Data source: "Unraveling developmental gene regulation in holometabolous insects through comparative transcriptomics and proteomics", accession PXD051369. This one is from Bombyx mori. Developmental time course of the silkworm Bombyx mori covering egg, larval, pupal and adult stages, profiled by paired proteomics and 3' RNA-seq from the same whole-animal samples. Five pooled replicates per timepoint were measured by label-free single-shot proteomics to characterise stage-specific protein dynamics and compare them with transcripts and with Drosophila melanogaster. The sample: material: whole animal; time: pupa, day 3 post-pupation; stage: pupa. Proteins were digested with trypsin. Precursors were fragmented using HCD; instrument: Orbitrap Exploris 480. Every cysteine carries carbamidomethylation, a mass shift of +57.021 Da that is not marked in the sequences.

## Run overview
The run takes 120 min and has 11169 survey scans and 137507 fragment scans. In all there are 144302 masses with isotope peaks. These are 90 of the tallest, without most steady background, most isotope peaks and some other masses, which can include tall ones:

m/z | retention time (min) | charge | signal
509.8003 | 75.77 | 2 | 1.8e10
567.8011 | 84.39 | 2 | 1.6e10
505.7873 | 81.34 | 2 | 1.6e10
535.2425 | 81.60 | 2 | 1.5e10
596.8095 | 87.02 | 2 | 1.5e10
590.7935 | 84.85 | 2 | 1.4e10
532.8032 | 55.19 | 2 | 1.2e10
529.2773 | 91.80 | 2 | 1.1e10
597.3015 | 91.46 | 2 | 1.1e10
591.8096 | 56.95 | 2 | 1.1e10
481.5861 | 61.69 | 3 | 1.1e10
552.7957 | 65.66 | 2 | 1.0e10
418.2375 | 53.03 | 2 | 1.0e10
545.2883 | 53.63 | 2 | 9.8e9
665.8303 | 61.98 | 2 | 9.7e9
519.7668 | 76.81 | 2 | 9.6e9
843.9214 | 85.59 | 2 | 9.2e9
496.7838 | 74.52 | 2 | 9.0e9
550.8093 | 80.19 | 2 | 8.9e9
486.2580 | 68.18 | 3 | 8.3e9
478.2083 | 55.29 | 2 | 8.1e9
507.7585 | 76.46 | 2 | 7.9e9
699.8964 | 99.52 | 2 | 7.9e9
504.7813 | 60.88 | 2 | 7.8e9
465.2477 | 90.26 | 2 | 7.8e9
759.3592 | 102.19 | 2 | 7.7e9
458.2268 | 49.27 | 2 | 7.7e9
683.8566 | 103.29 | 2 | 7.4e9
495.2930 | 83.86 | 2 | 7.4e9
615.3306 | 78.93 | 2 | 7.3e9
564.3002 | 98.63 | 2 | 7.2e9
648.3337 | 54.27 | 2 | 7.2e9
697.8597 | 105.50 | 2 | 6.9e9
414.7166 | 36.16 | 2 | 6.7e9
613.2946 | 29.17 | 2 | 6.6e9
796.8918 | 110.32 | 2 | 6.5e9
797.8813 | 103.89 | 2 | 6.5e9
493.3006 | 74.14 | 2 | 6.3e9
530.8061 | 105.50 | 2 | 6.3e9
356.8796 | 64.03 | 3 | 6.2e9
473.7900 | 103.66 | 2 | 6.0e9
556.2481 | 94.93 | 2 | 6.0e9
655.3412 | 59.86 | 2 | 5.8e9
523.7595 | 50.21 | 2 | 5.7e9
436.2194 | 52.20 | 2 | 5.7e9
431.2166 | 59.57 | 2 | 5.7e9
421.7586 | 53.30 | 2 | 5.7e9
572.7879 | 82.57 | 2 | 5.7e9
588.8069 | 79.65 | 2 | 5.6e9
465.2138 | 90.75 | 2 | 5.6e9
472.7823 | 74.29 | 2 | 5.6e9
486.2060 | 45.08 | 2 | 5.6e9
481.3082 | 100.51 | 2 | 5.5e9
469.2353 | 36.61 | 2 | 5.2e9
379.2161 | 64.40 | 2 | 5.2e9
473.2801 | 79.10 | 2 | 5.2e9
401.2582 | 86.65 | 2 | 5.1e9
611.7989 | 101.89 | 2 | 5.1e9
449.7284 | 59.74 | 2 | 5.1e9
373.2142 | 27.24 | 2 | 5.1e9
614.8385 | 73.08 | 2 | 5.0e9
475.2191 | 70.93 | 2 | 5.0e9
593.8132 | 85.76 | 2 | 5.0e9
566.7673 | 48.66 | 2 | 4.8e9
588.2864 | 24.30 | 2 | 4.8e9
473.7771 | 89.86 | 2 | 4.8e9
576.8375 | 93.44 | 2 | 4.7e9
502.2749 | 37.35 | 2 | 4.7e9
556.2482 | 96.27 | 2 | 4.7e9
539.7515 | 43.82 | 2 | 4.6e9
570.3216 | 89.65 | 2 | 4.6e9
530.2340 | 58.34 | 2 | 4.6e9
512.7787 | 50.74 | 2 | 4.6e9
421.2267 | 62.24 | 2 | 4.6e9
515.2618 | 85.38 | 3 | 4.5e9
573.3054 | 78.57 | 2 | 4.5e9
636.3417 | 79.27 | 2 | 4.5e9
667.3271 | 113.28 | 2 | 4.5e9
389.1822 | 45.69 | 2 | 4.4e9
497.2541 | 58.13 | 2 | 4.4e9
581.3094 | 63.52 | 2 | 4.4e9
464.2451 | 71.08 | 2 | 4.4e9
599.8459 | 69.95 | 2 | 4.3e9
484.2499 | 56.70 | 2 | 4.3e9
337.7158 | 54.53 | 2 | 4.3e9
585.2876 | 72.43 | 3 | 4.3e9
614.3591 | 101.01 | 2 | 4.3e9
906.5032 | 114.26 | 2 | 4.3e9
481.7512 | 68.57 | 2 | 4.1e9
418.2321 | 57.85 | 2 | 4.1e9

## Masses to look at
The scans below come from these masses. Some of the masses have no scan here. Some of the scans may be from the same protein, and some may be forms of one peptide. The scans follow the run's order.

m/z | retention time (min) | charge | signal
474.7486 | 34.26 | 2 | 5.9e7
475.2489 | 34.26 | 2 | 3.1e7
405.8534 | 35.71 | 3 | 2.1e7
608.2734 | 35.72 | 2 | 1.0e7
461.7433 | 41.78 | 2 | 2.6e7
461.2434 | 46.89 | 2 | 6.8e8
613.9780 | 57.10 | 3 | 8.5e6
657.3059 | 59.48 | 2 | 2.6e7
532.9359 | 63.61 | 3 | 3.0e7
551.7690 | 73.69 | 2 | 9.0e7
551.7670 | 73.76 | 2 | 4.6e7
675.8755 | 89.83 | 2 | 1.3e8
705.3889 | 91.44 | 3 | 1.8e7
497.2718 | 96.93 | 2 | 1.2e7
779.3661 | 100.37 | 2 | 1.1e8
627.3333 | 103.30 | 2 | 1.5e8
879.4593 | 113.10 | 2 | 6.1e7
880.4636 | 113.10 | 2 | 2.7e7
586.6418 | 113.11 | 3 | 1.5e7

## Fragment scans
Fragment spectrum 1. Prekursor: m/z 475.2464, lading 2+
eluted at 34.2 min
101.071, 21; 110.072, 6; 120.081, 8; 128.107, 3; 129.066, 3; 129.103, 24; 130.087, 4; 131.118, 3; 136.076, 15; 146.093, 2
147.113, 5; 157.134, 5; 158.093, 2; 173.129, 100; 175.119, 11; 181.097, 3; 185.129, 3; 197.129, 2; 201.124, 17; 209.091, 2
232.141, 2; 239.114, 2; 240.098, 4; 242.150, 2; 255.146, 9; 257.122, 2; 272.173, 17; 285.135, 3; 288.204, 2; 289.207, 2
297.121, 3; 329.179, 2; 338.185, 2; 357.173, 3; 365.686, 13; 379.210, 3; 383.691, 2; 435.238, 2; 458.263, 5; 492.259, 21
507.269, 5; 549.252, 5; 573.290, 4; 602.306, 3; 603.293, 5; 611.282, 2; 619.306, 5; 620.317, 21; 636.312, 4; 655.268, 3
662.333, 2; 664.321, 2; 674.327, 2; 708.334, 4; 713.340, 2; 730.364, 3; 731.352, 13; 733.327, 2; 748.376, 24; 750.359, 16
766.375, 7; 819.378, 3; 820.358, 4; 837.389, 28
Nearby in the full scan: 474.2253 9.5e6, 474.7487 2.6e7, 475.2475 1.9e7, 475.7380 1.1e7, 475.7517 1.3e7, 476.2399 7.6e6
Fragment ions: 173.13 is a2, 748.38 is y6, 620.32 is y5, 492.26 is y4, 101.07 is imm(Q), 272.17 is y2, 201.12 is b2, 136.08 is imm(Y), 731.35 is y6-NH3, 175.12 is y1, 255.15 is y2-NH3, 603.29 is y5-NH3, 435.24 is y3, 242.15 is int LQ, 329.18 is b3, 158.09 is y1-NH3
Peptide matches: {"SLQQGYPR at M+1": "90%"}
Source protein: Myrosinase 1-like (A0A8R2C5V9)

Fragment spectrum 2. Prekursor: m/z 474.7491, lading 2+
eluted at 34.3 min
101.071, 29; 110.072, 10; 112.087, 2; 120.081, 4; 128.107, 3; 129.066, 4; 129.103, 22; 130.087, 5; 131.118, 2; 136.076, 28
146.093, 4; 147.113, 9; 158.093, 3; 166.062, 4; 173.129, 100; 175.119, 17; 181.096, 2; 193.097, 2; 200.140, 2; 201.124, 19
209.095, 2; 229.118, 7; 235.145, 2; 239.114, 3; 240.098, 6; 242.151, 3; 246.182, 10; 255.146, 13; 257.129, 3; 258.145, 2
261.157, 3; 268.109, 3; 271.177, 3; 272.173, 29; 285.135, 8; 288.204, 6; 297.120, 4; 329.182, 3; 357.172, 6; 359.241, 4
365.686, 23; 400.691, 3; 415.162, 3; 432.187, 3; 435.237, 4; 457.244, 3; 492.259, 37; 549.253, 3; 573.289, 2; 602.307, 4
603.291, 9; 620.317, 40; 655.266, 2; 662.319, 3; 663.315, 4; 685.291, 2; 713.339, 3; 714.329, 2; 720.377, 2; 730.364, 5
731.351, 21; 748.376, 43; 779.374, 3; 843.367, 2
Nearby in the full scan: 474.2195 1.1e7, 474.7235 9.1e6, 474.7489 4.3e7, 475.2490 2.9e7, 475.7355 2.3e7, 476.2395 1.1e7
Fragment ions: 173.13 is a2, 748.38 is y6, 620.32 is y5, 492.26 is y4, 272.17 is y2, 101.07 is imm(Q), 136.08 is imm(Y), 731.35 is y6-NH3, 201.12 is b2, 175.12 is y1, 255.15 is y2-NH3, 603.29 is y5-NH3, 435.24 is y3, 329.18 is b3, 457.24 is b4, 158.09 is y1-NH3, 242.15 is int LQ, 112.09 is imm(R-NH3)
Peptide matches: {"SLQQGYPR": "99%"}
Source protein: Myrosinase 1-like (A0A8R2C5V9)

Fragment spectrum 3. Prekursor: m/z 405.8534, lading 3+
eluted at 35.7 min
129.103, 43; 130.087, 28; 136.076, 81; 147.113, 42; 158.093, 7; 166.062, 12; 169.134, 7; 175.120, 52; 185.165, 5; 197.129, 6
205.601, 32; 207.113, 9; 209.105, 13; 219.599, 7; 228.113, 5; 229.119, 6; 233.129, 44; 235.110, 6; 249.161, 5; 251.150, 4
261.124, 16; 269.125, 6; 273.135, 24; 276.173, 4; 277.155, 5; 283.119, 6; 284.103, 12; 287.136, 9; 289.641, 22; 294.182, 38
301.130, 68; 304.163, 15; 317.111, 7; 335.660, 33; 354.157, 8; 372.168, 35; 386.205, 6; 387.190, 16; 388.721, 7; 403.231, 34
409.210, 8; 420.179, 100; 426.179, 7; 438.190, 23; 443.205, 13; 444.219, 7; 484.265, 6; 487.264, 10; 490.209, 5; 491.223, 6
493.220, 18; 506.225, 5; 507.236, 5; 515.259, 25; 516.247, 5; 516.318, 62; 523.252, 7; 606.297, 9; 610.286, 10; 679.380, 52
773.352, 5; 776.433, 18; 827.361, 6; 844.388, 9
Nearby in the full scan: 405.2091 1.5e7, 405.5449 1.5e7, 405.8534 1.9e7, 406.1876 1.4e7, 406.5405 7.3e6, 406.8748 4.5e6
Fragment ions: 136.08 is imm(Y), 129.10 is y1-H2O, 147.11 is y1, 294.18 is y2, 372.17 is b3, 130.09 is y1-NH3, 443.21 is b4, 610.29 is y5, 207.11 is a2, 844.39 is y7, 354.16 is b3-H2O, 409.21 is y3, 317.11 is int SND, 523.25 is y4, 235.11 is b2, 491.22 is y8²⁺, 827.36 is y7-NH3, 773.35 is y6, 277.16 is y2-NH3, 506.23 is y4-NH3, 276.17 is y2-H2O
Peptide matches: {"AYHAYSNDFK": "99%"}
Source protein: Myrosinase 1-like (A0A8R2C5V9)
Probably co-isolated: HYHPYIVER, 3+, precursor 405.21. Ions: 175.12 is y1, 301.13 is b2, 304.16 is y2, 403.23 is y3, 438.19 is b3, 516.32 is y4, 679.38 is y5, 776.43 is y6

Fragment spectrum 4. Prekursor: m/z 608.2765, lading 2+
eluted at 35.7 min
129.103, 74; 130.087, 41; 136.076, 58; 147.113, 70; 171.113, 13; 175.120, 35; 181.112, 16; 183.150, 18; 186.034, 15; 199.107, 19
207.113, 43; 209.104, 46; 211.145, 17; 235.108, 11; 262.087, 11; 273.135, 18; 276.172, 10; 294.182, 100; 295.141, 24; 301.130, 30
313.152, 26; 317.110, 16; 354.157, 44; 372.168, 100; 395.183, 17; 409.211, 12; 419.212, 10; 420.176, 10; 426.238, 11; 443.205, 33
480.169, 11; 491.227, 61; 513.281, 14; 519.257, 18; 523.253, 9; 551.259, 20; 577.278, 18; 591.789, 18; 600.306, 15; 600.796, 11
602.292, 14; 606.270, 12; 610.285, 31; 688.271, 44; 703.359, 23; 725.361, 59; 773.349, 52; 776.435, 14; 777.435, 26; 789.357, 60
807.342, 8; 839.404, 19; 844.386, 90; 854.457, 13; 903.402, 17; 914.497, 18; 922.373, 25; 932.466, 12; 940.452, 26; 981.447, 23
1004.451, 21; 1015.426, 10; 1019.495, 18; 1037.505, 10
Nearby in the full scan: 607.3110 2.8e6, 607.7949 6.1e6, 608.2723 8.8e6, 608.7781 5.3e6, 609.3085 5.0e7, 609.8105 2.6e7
Same neutral mass as scan 3, in a different charge state and at about the same time. The peaks in common include scan 3's y1, y2, y3, y4, y5, y6, y7 and y8²⁺.
Fragment ions: 294.18 is y2, 372.17 is b3, 844.39 is y7, 129.10 is y1-H2O, 147.11 is y1, 491.23 is y8²⁺, 136.08 is imm(Y), 773.35 is y6, 209.10 is int HA, 354.16 is b3-H2O, 207.11 is a2, 130.09 is y1-NH3, 443.21 is b4, 610.29 is y5, 301.13 is int YH, 922.37 is b8, 981.45 is y8, 273.14 is int YH-CO, 317.11 is int SND, 606.27 is b5, 409.21 is y3, 235.11 is b2, 276.17 is y2-H2O, 523.25 is y4, 807.34 is b7
Peptide matches: {"AYHAYSNDFK": "99%"}
Source protein: Myrosinase 1-like (A0A8R2C5V9)

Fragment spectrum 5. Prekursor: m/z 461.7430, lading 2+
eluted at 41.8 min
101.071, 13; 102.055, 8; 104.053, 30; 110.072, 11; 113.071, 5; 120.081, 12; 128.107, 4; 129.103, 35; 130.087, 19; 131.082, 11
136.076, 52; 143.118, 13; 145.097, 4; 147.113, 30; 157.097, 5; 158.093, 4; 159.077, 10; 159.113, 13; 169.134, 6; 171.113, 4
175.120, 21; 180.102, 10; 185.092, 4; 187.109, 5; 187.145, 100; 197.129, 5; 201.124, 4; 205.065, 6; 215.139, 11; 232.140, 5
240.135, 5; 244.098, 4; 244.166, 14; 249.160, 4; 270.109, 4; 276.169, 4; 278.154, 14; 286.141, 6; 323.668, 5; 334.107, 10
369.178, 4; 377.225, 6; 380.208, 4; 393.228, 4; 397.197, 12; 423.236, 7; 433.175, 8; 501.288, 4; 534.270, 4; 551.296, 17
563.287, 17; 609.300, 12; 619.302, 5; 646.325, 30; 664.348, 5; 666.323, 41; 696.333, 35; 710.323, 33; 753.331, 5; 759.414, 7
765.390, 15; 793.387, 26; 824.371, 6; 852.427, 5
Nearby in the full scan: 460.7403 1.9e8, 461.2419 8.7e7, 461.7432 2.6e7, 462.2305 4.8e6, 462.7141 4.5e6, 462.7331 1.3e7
Fragment ions: nothing assigned
Peptide matches: no reliable match

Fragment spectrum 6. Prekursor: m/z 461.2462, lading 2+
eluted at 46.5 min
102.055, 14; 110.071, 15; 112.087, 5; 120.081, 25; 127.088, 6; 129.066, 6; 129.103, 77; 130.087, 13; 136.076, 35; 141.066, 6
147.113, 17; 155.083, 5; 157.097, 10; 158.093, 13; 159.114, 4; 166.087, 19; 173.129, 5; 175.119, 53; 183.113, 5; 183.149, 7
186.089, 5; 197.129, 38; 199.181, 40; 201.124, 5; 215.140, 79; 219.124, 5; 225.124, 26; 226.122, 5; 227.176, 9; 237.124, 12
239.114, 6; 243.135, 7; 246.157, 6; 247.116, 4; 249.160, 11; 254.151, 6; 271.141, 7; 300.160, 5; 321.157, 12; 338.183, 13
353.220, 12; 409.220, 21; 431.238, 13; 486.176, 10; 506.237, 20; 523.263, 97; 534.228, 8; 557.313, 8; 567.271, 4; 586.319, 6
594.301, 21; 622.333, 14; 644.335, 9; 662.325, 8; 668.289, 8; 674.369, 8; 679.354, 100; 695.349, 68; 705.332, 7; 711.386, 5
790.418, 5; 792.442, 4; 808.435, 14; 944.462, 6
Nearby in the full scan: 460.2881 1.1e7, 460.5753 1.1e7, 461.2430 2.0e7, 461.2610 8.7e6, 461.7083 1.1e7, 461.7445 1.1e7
Fragment ions: 679.35 is y6, 523.26 is y4, 215.14 is a2, 129.10 is int GV-CO, 175.12 is y1, 136.08 is imm(Y), 225.12 is b2-H2O, 409.22 is y3, 506.24 is y4-NH3, 622.33 is y5, 102.06 is a1, 158.09 is y1-NH3, 338.18 is y2, 321.16 is y2-NH3, 157.10 is int GV, 662.33 is y6-NH3, 243.14 is b2, 271.14 is int GVN, 186.09 is int NA, 112.09 is imm(R-NH3), 792.44 is y7
Peptide matches: {"ELGVNAYR": "90%"}
Source protein: Myrosinase 1-like (A0A8R2C5V9)
Probably co-isolated: LLTYNAAR, 2+, precursor 461.26. Ions: 227.18 is b2, 246.16 is y2, 431.24 is y4, 594.30 is y5, 695.35 is y6, 808.44 is y7

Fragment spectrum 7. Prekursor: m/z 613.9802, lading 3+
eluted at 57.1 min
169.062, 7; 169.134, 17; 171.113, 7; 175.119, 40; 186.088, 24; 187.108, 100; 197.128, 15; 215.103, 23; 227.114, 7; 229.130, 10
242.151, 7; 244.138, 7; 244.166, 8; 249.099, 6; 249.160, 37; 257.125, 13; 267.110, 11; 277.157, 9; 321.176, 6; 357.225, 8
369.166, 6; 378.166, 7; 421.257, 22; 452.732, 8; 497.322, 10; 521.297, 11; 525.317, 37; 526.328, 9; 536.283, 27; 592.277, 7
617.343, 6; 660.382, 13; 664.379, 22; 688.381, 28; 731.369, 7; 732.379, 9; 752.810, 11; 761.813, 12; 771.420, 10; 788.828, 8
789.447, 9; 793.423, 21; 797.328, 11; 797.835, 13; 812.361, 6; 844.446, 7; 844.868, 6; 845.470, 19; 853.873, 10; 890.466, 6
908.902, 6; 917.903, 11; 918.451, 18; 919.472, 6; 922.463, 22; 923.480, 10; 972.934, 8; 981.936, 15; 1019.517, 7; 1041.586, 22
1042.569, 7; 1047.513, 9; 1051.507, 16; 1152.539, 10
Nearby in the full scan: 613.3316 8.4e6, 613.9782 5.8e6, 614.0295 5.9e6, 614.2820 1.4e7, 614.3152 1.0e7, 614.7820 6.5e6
Fragment ions: 175.12 is y1, 525.32 is b5, 688.38 is b6, 536.28 is y4, 421.26 is y3, 664.38 is y5, 922.46 is y7, 793.42 is y6, 1051.51 is y8, 660.38 is a6, 771.42 is b7-H2O, 497.32 is a5, 1047.51 is b9, 452.73 is y7-H2O²⁺, 357.23 is b3, 227.11 is b2-NH3, 244.14 is b2, 1019.52 is a9
Peptide matches: {"SRLPAYTEEEKDFVR": "99%"}
Source protein: Myrosinase 1-like (A0A8R2C5V9)

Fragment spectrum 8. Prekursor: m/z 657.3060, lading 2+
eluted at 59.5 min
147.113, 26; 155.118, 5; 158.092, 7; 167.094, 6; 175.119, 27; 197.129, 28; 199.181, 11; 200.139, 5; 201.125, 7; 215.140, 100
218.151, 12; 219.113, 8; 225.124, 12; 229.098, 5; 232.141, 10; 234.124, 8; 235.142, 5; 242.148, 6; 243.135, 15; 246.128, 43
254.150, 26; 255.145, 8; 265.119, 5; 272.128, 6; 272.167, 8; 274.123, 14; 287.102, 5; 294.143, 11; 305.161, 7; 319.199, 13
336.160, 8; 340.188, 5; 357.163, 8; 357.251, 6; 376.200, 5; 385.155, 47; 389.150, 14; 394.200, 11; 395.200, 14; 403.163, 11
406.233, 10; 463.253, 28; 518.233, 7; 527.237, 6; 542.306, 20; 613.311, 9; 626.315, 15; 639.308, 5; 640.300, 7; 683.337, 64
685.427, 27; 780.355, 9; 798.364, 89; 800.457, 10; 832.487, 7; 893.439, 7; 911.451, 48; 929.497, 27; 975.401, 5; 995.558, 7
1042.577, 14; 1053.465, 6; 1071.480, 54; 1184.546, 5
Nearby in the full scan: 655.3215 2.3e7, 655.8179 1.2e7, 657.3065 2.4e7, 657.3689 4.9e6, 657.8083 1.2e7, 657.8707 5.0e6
Fragment ions: 215.14 is a2, 798.36 is y8, 683.34 is y7, 1071.48 is y10, 911.45 is y9, 385.16 is b3-H2O, 246.13 is int IC-CO, 463.25 is y5, 147.11 is y1, 626.32 is y6, 243.14 is b2, 389.15 is int CLD, 274.12 is int IC, 319.20 is y3, 225.12 is b2-H2O, 218.15 is y2, 403.16 is b3, 406.23 is y4, 780.36 is y8-H2O, 201.13 is y2-NH3, 893.44 is y9-H2O, 527.24 is y10-H2O²⁺, 1053.47 is y10-H2O, 200.14 is y2-H2O
Peptide matches: {"EICLDGYGSTAK": "99%"}
Source protein: Myrosinase 1-like (A0A8R2C5V9)

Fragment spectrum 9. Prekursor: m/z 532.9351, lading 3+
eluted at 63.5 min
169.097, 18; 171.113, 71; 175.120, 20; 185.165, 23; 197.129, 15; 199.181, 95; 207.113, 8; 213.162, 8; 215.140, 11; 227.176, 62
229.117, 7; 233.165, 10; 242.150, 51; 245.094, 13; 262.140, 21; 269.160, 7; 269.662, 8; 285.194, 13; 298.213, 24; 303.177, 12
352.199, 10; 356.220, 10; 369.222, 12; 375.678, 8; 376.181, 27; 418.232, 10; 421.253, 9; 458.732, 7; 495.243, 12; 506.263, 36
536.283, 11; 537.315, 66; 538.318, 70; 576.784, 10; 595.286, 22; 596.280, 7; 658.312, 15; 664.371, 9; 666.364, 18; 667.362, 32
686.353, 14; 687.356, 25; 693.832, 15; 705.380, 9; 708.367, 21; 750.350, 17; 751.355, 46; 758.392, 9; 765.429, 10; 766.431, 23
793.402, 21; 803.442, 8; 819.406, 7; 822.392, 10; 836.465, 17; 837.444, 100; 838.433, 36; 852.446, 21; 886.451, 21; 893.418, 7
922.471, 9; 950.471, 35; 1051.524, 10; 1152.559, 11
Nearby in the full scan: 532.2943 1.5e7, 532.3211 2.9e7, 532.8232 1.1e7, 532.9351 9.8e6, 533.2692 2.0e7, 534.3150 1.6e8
Relative to scan 7, this peptide measures about 243.14 Da lighter. The peaks in common include scan 7's y1, y3, y4, y5, y7 and y8.
Fragment ions: 175.12 is y1, 658.31 is y10²⁺, 693.83 is y11²⁺, 495.24 is y12³⁺, 1152.56 is y9, 536.28 is y4, 576.78 is y9²⁺, 1051.52 is y8, 922.47 is y7, 421.25 is y3, 664.37 is y5
Peptide matches: {"LPAYTEEEKDFVR": "90%"}
Source protein: Myrosinase 1-like (A0A8R2C5V9)
Probably co-isolated: LLAVEPAPPR, 2+, precursor 531.82. Ions: 227.18 is b2, 298.21 is b3, 537.32 is y5, 666.36 is y6, 765.43 is y7, 836.47 is y8

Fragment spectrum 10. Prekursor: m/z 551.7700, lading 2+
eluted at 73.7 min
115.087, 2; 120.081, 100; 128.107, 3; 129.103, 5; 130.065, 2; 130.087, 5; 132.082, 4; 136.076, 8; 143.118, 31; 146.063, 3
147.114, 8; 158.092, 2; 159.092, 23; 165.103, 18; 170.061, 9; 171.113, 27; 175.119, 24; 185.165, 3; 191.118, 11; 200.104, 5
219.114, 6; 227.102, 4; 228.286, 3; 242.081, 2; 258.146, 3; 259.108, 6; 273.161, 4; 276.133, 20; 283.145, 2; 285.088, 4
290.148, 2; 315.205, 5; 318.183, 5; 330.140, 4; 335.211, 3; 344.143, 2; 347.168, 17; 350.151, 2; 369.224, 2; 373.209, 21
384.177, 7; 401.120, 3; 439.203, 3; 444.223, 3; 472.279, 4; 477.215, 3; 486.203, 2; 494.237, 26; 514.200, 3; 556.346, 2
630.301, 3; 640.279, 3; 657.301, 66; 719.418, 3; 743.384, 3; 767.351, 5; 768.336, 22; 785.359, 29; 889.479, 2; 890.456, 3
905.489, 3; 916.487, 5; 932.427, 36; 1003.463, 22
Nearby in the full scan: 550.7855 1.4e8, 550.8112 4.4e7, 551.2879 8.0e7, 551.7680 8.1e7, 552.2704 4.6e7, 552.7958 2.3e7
Fragment ions: 120.08 is imm(F), 657.30 is y5, 932.43 is y7, 143.12 is a2, 785.36 is y6, 171.11 is b2, 494.24 is y4, 175.12 is y1, 1003.46 is y8, 768.34 is y6-NH3, 276.13 is int FQ, 347.17 is y3, 191.12 is int AF-CO, 136.08 is imm(Y), 384.18 is y6-H2O²⁺, 219.11 is int AF, 318.18 is b3, 767.35 is y6-H2O, 330.14 is y3-NH3, 477.22 is y4-NH3, 640.28 is y5-NH3, 158.09 is y1-NH3, 290.15 is y2
Peptide matches: {"VAFQYFGDR": "99%"}
Source protein: Myrosinase 1-like (A0A8R2C5V9)

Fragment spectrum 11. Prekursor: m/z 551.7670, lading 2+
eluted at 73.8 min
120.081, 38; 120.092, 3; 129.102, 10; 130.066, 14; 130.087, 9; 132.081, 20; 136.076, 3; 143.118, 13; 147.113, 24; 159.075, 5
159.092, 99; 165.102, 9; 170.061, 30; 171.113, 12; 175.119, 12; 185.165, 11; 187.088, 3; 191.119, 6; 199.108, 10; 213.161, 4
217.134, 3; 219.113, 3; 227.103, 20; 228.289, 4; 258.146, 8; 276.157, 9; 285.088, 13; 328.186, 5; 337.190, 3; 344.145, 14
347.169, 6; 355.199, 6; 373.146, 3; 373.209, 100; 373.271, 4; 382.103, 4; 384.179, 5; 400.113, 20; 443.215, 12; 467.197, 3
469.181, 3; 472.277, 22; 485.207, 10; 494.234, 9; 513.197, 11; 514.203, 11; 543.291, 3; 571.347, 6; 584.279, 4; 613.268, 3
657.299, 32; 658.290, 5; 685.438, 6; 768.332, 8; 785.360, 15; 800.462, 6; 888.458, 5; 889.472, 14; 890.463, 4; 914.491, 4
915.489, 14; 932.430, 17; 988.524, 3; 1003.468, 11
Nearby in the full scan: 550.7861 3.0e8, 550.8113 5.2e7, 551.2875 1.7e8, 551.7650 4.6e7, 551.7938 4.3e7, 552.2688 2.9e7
The same precursor as scan 10 and at about the same time. Shared peaks include scan 10's b2, y1, y3, y4, y5, y6, y7 and y8.
Fragment ions: 120.08 is imm(F), 657.30 is y5, 932.43 is y7, 785.36 is y6, 143.12 is a2, 171.11 is b2, 175.12 is y1, 1003.47 is y8, 494.23 is y4, 768.33 is y6-NH3, 347.17 is y3, 384.18 is y6-H2O²⁺, 136.08 is imm(Y)
Peptide matches: {"VAFQYFGDR": "90%"}
Source protein: Myrosinase 1-like (A0A8R2C5V9)

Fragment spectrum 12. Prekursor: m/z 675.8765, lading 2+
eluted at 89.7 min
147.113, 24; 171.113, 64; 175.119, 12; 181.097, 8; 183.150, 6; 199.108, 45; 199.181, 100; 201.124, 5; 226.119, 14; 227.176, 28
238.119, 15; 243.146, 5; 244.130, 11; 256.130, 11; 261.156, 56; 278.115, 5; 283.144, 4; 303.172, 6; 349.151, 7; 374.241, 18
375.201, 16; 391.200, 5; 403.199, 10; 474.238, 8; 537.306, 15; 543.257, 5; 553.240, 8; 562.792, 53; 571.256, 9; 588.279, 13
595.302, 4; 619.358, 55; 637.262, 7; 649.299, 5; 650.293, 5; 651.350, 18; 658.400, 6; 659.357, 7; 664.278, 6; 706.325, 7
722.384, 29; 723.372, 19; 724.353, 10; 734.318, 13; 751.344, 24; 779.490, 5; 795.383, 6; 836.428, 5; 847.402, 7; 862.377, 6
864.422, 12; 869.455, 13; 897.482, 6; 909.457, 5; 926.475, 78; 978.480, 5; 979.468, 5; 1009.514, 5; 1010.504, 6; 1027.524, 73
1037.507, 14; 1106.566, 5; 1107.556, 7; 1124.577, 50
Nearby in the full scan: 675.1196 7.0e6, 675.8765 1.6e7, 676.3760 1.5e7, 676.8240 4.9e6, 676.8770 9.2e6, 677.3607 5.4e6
Fragment ions: 199.18 is a2, 926.48 is y8, 1027.52 is y9, 171.11 is int PT-CO, 261.16 is y2, 562.79 is y10²⁺, 1124.58 is y10, 199.11 is int PT, 722.38 is y6, 227.18 is b2, 147.11 is y1, 651.35 is y5, 374.24 is y3, 537.31 is y4, 238.12 is int PTG-H2O, 588.28 is int PTGFAN, 869.46 is y7, 256.13 is int PTG, 244.13 is y2-NH3, 403.20 is int PTGF, 181.10 is int PT-H2O, 474.24 is int PTGFA, 1107.56 is y10-NH3, 349.15 is int ANY, 1010.50 is y9-NH3, 391.20 is int NYI, 1009.51 is y9-H2O, 909.46 is y8-NH3, 1106.57 is y10-H2O, 278.12 is int NY, 243.15 is y2-H2O
Peptide matches: {"ILPTGFANYINK": "99%"}
Source protein: Myrosinase 1-like (A0A8R2C5V9)

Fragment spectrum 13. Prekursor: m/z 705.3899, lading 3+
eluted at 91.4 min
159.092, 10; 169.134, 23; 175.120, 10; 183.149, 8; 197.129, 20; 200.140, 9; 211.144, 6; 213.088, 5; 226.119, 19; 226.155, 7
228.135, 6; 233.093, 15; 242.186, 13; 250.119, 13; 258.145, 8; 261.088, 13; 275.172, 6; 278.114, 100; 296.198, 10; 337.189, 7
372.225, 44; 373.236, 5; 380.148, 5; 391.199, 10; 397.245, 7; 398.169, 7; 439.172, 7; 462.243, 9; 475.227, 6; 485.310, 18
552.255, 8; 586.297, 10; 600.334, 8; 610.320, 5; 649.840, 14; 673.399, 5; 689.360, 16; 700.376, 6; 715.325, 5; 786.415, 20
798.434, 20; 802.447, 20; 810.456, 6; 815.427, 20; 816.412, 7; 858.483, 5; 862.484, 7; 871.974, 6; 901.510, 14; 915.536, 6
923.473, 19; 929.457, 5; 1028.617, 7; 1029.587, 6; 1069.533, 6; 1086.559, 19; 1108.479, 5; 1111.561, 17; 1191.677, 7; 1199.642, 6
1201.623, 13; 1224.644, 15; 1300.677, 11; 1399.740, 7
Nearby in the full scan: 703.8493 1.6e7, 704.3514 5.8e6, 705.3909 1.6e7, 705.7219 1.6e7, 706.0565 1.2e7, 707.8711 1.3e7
Fragment ions: 278.11 is b2, 372.23 is y3, 169.13 is int PV-CO, 197.13 is int PV, 786.42 is y6, 798.43 is y13²⁺, 815.43 is b13²⁺, 226.12 is int PQ, 923.47 is y7, 485.31 is y4, 242.19 is int IK, 250.12 is a2, 261.09 is b2-NH3, 1300.68 is y10, 391.20 is b3, 296.20 is int PVV, 159.09 is imm(W), 462.24 is y7²⁺, 200.14 is int NI-CO, 600.33 is y5, 183.15 is int LP-CO, 552.26 is int HWDL, 258.15 is y2-NH3, 397.25 is int PVVT, 439.17 is int HWD, 1028.62 is b9, 862.48 is y14²⁺, 1191.68 is b10, 1399.74 is y11, 226.16 is int KP, 871.97 is b14²⁺, 915.54 is b8, 211.14 is int LP, 275.17 is y2, 700.38 is y11²⁺, 228.14 is int NI
Peptide matches: {"YNIKPVVTLYHWDLPQK": "99%"}
Source protein: Myrosinase 1-like (A0A8R2C5V9)

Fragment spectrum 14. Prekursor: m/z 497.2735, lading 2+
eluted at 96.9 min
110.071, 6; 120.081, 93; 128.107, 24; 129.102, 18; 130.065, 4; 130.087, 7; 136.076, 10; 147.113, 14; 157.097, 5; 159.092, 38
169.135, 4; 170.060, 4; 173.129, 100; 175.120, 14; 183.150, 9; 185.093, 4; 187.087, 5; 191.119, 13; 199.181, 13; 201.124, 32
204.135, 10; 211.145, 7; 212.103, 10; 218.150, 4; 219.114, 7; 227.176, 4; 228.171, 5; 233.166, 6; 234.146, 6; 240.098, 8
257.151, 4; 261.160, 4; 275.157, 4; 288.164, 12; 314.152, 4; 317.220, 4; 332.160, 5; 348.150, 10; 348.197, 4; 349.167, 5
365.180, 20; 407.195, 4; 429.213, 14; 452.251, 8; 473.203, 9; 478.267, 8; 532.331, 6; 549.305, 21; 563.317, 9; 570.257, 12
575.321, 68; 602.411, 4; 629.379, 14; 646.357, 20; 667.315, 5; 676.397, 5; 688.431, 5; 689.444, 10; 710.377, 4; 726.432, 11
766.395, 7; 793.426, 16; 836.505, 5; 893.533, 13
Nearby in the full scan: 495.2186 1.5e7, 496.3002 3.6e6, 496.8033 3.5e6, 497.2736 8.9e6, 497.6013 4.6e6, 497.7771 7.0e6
Fragment ions: 173.13 is a2, 120.08 is imm(F), 201.12 is b2, 646.36 is b6, 129.10 is y1-H2O, 793.43 is y7, 147.11 is y1, 130.09 is y1-NH3, 348.20 is b3, 261.16 is y2
Peptide matches: {"SLFNALSNK": "98%"}
Source protein: Uncharacterized protein (A0A8R2R013)
Probably co-isolated: DPYPPPPPPPFLR, 3+, precursor 497.27. Ions: 175.12 is y1, 473.20 is b4, 532.33 is y4, 570.26 is b5, 629.38 is y5, 667.32 is b6, 726.43 is y6

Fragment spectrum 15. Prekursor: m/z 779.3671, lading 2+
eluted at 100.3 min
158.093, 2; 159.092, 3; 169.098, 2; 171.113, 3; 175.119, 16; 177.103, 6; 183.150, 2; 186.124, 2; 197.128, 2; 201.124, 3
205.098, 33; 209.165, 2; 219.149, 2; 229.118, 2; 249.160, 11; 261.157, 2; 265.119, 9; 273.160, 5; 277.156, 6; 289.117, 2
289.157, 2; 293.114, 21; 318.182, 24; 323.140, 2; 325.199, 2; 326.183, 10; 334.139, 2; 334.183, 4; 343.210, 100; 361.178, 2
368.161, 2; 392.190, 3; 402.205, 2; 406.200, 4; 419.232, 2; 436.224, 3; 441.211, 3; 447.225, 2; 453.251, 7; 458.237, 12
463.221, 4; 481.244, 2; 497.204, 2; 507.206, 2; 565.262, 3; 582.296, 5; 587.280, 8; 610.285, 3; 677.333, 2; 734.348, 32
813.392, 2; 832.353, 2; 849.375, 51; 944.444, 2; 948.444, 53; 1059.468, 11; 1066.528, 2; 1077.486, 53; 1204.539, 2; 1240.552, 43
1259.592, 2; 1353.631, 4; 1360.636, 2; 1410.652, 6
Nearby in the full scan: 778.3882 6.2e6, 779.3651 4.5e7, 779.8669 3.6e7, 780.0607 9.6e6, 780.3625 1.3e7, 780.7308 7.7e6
Fragment ions: 343.21 is y3, 1077.49 is y9, 948.44 is y8, 849.38 is y7, 1240.55 is y10, 205.10 is b2, 734.35 is y6, 318.18 is b3, 293.11 is int YE, 175.12 is y1, 458.24 is y4, 249.16 is int LY-CO, 1059.47 is y9-H2O, 326.18 is y3-NH3, 265.12 is int YE-CO, 587.28 is y5, 453.25 is a4, 277.16 is int LY, 177.10 is a2, 1410.65 is y12, 582.30 is a5, 463.22 is int GLYE, 1353.63 is y11, 406.20 is int LYE, 171.11 is int GL, 610.29 is b5, 201.12 is int EV-CO, 441.21 is y4-NH3, 481.24 is b4, 325.20 is y3-H2O, 169.10 is int PA, 832.35 is y7-NH3, 507.21 is int YEVD, 229.12 is int EV, 158.09 is y1-NH3
Peptide matches: {"FGLYEVDFEDPAR": "99%"}
Source protein: Myrosinase 1-like (A0A8R2C5V9)

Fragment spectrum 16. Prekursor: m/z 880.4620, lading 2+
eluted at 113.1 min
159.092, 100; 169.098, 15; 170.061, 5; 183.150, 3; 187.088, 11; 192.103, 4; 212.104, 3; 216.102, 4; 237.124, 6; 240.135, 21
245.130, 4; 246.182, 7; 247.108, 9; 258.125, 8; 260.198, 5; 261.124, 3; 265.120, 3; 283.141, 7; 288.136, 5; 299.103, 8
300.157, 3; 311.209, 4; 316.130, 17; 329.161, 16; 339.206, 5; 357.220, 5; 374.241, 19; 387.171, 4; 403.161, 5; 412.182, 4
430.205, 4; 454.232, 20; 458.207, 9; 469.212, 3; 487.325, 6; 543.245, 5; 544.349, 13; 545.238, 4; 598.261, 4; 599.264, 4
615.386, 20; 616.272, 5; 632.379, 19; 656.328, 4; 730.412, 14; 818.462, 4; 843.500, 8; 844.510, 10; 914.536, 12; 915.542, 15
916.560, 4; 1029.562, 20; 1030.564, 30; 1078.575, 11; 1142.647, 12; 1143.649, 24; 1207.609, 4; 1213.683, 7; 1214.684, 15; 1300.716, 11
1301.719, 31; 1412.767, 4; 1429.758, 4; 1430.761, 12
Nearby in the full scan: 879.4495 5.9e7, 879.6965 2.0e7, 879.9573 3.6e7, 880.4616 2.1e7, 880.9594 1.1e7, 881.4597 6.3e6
Fragment ions: 159.09 is imm(W), 1301.72 is y13 M+1, 1030.56 is y10 M+1, 1143.65 is y11 M+1, 615.39 is y6, 1029.56 is y10, 374.24 is y3, 316.13 is int WE, 329.16 is b3, 1214.68 is y12 M+1, 915.54 is y9 M+1, 730.41 is y7, 544.35 is y5, 1430.76 is y14 M+1, 914.54 is y9, 1142.65 is y11, 1300.72 is y13, 844.51 is y8 M+1, 458.21 is b4, 843.50 is y8, 258.13 is int AW, 1213.68 is y12, 487.33 is y4, 403.16 is int WES, 288.14 is int WE-CO, 260.20 is y2, 616.27 is b6, 387.17 is int AWE, 599.26 is b6-H2O M+1, 598.26 is b6-H2O, 1429.76 is y14, 545.24 is b5, 300.16 is int ALD
Peptide matches: {"AAWESALDALDAGINLK at M+2": "99%"}
Source protein: Myrosinase 1-like (A0A8R2C5V9)

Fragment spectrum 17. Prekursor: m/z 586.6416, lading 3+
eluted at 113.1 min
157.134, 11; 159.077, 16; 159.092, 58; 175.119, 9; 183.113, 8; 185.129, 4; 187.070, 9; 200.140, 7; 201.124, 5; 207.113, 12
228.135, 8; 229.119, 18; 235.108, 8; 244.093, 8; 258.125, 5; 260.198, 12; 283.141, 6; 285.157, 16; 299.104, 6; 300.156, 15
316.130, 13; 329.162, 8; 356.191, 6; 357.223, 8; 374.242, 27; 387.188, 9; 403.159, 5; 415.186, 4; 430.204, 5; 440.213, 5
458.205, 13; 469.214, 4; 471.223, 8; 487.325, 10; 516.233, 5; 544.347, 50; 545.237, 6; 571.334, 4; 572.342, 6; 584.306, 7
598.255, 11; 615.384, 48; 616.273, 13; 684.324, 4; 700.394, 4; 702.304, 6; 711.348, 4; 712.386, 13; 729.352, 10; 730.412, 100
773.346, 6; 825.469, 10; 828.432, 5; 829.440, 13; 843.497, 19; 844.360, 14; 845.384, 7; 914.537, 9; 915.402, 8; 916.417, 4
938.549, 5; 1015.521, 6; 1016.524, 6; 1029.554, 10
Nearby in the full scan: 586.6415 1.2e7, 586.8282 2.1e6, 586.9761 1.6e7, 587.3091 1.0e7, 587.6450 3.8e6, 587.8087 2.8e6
Fragment ions: 730.41 is y7, 159.09 is imm(W), 544.35 is y5, 615.38 is y6, 374.24 is y3, 843.50 is y8, 229.12 is int LD, 159.08 is int SA, 285.16 is int GIN, 300.16 is int ALD, 616.27 is b6, 316.13 is int WE, 458.21 is b4, 260.20 is y2, 157.13 is int AL-CO, 729.35 is b7, 487.33 is y4, 1029.55 is y10, 914.54 is y9, 387.19 is int SALD, 187.07 is int DA, 329.16 is b3, 228.14 is int IN, 244.09 is int DAG, 200.14 is int IN-CO, 356.19 is int AGIN, 545.24 is b5, 258.13 is int AW, 201.12 is int LD-CO, 711.35 is b7-H2O, 185.13 is int AL, 415.19 is int DALD
Peptide matches: {"AAWESALDALDAGINLK": "99%"}
Source protein: Myrosinase 1-like (A0A8R2C5V9)

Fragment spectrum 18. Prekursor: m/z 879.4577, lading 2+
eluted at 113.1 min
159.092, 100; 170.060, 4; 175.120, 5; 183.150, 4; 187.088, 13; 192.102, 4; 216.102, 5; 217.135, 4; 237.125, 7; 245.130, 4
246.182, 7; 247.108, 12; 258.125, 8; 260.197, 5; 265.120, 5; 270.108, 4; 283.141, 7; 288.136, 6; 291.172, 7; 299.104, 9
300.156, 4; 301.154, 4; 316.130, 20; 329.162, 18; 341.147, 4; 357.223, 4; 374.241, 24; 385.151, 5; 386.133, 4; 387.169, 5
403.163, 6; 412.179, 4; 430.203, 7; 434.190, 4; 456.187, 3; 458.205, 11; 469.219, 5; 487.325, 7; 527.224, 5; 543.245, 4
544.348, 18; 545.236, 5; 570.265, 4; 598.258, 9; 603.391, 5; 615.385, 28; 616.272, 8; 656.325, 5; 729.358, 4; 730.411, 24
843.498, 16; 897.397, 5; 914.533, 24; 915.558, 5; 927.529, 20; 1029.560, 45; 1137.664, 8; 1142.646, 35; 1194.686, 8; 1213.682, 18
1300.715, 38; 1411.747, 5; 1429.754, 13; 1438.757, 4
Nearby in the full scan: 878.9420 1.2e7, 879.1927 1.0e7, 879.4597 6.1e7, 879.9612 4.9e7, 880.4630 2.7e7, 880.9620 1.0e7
The same neutral mass as scan 17, in a different charge state and at about the same time. The peaks in common include that scan's y3, y4, y5, y6, y7, y8, y9 and y10.
Fragment ions: 159.09 is imm(W), 1029.56 is y10, 1300.72 is y13, 1142.65 is y11, 615.39 is y6, 914.53 is y9, 374.24 is y3, 730.41 is y7, 316.13 is int WE, 1213.68 is y12, 329.16 is b3, 544.35 is y5, 843.50 is y8, 1429.75 is y14, 458.21 is b4, 598.26 is b6-H2O, 258.13 is int AW, 616.27 is b6, 487.33 is y4, 403.16 is int WES, 288.14 is int WE-CO, 545.24 is b5, 260.20 is y2, 385.15 is int WES-H2O, 387.17 is int AWE, 1411.75 is y14-H2O, 527.22 is b5-H2O, 729.36 is b7, 300.16 is int ALD
Peptide matches: {"AAWESALDALDAGINLK": "99%"}
Source protein: Myrosinase 1-like (A0A8R2C5V9)

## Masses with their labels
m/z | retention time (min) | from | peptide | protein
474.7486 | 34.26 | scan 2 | SLQQGYPR | Myrosinase 1-like (A0A8R2C5V9)
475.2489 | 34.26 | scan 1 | SLQQGYPR at M+1 | Myrosinase 1-like (A0A8R2C5V9)
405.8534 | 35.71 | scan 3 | AYHAYSNDFK | Myrosinase 1-like (A0A8R2C5V9)
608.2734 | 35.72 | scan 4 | AYHAYSNDFK | Myrosinase 1-like (A0A8R2C5V9)
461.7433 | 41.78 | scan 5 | unassigned | -
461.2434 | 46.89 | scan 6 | ELGVNAYR | Myrosinase 1-like (A0A8R2C5V9)
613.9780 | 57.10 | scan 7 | SRLPAYTEEEKDFVR | Myrosinase 1-like (A0A8R2C5V9)
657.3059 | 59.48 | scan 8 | EICLDGYGSTAK | Myrosinase 1-like (A0A8R2C5V9)
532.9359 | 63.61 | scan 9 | LPAYTEEEKDFVR | Myrosinase 1-like (A0A8R2C5V9)
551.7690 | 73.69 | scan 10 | VAFQYFGDR | Myrosinase 1-like (A0A8R2C5V9)
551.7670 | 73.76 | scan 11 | VAFQYFGDR | Myrosinase 1-like (A0A8R2C5V9)
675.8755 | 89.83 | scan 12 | ILPTGFANYINK | Myrosinase 1-like (A0A8R2C5V9)
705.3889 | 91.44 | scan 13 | YNIKPVVTLYHWDLPQK | Myrosinase 1-like (A0A8R2C5V9)
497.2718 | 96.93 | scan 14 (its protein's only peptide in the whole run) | SLFNALSNK | Uncharacterized protein (A0A8R2R013) (rests on one peptide)
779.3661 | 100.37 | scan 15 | FGLYEVDFEDPAR | Myrosinase 1-like (A0A8R2C5V9)
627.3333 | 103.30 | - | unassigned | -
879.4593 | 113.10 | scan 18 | AAWESALDALDAGINLK | Myrosinase 1-like (A0A8R2C5V9)
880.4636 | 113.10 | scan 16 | AAWESALDALDAGINLK at M+2 | Myrosinase 1-like (A0A8R2C5V9)
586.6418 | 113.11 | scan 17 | AAWESALDALDAGINLK | Myrosinase 1-like (A0A8R2C5V9)

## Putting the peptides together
- Scans 1, 2, 3, 4, 6, 7, 8, 9, 10, 11, 12, 13, 15, 16, 17 and 18: 11 peptides of Myrosinase 1-like (A0A8R2C5V9). These scans cover residues 92-99, 107-118, 134-150, 172-180, 192-203, 228-237, 300-322, 420-436 and 457-469 of its 506 residues.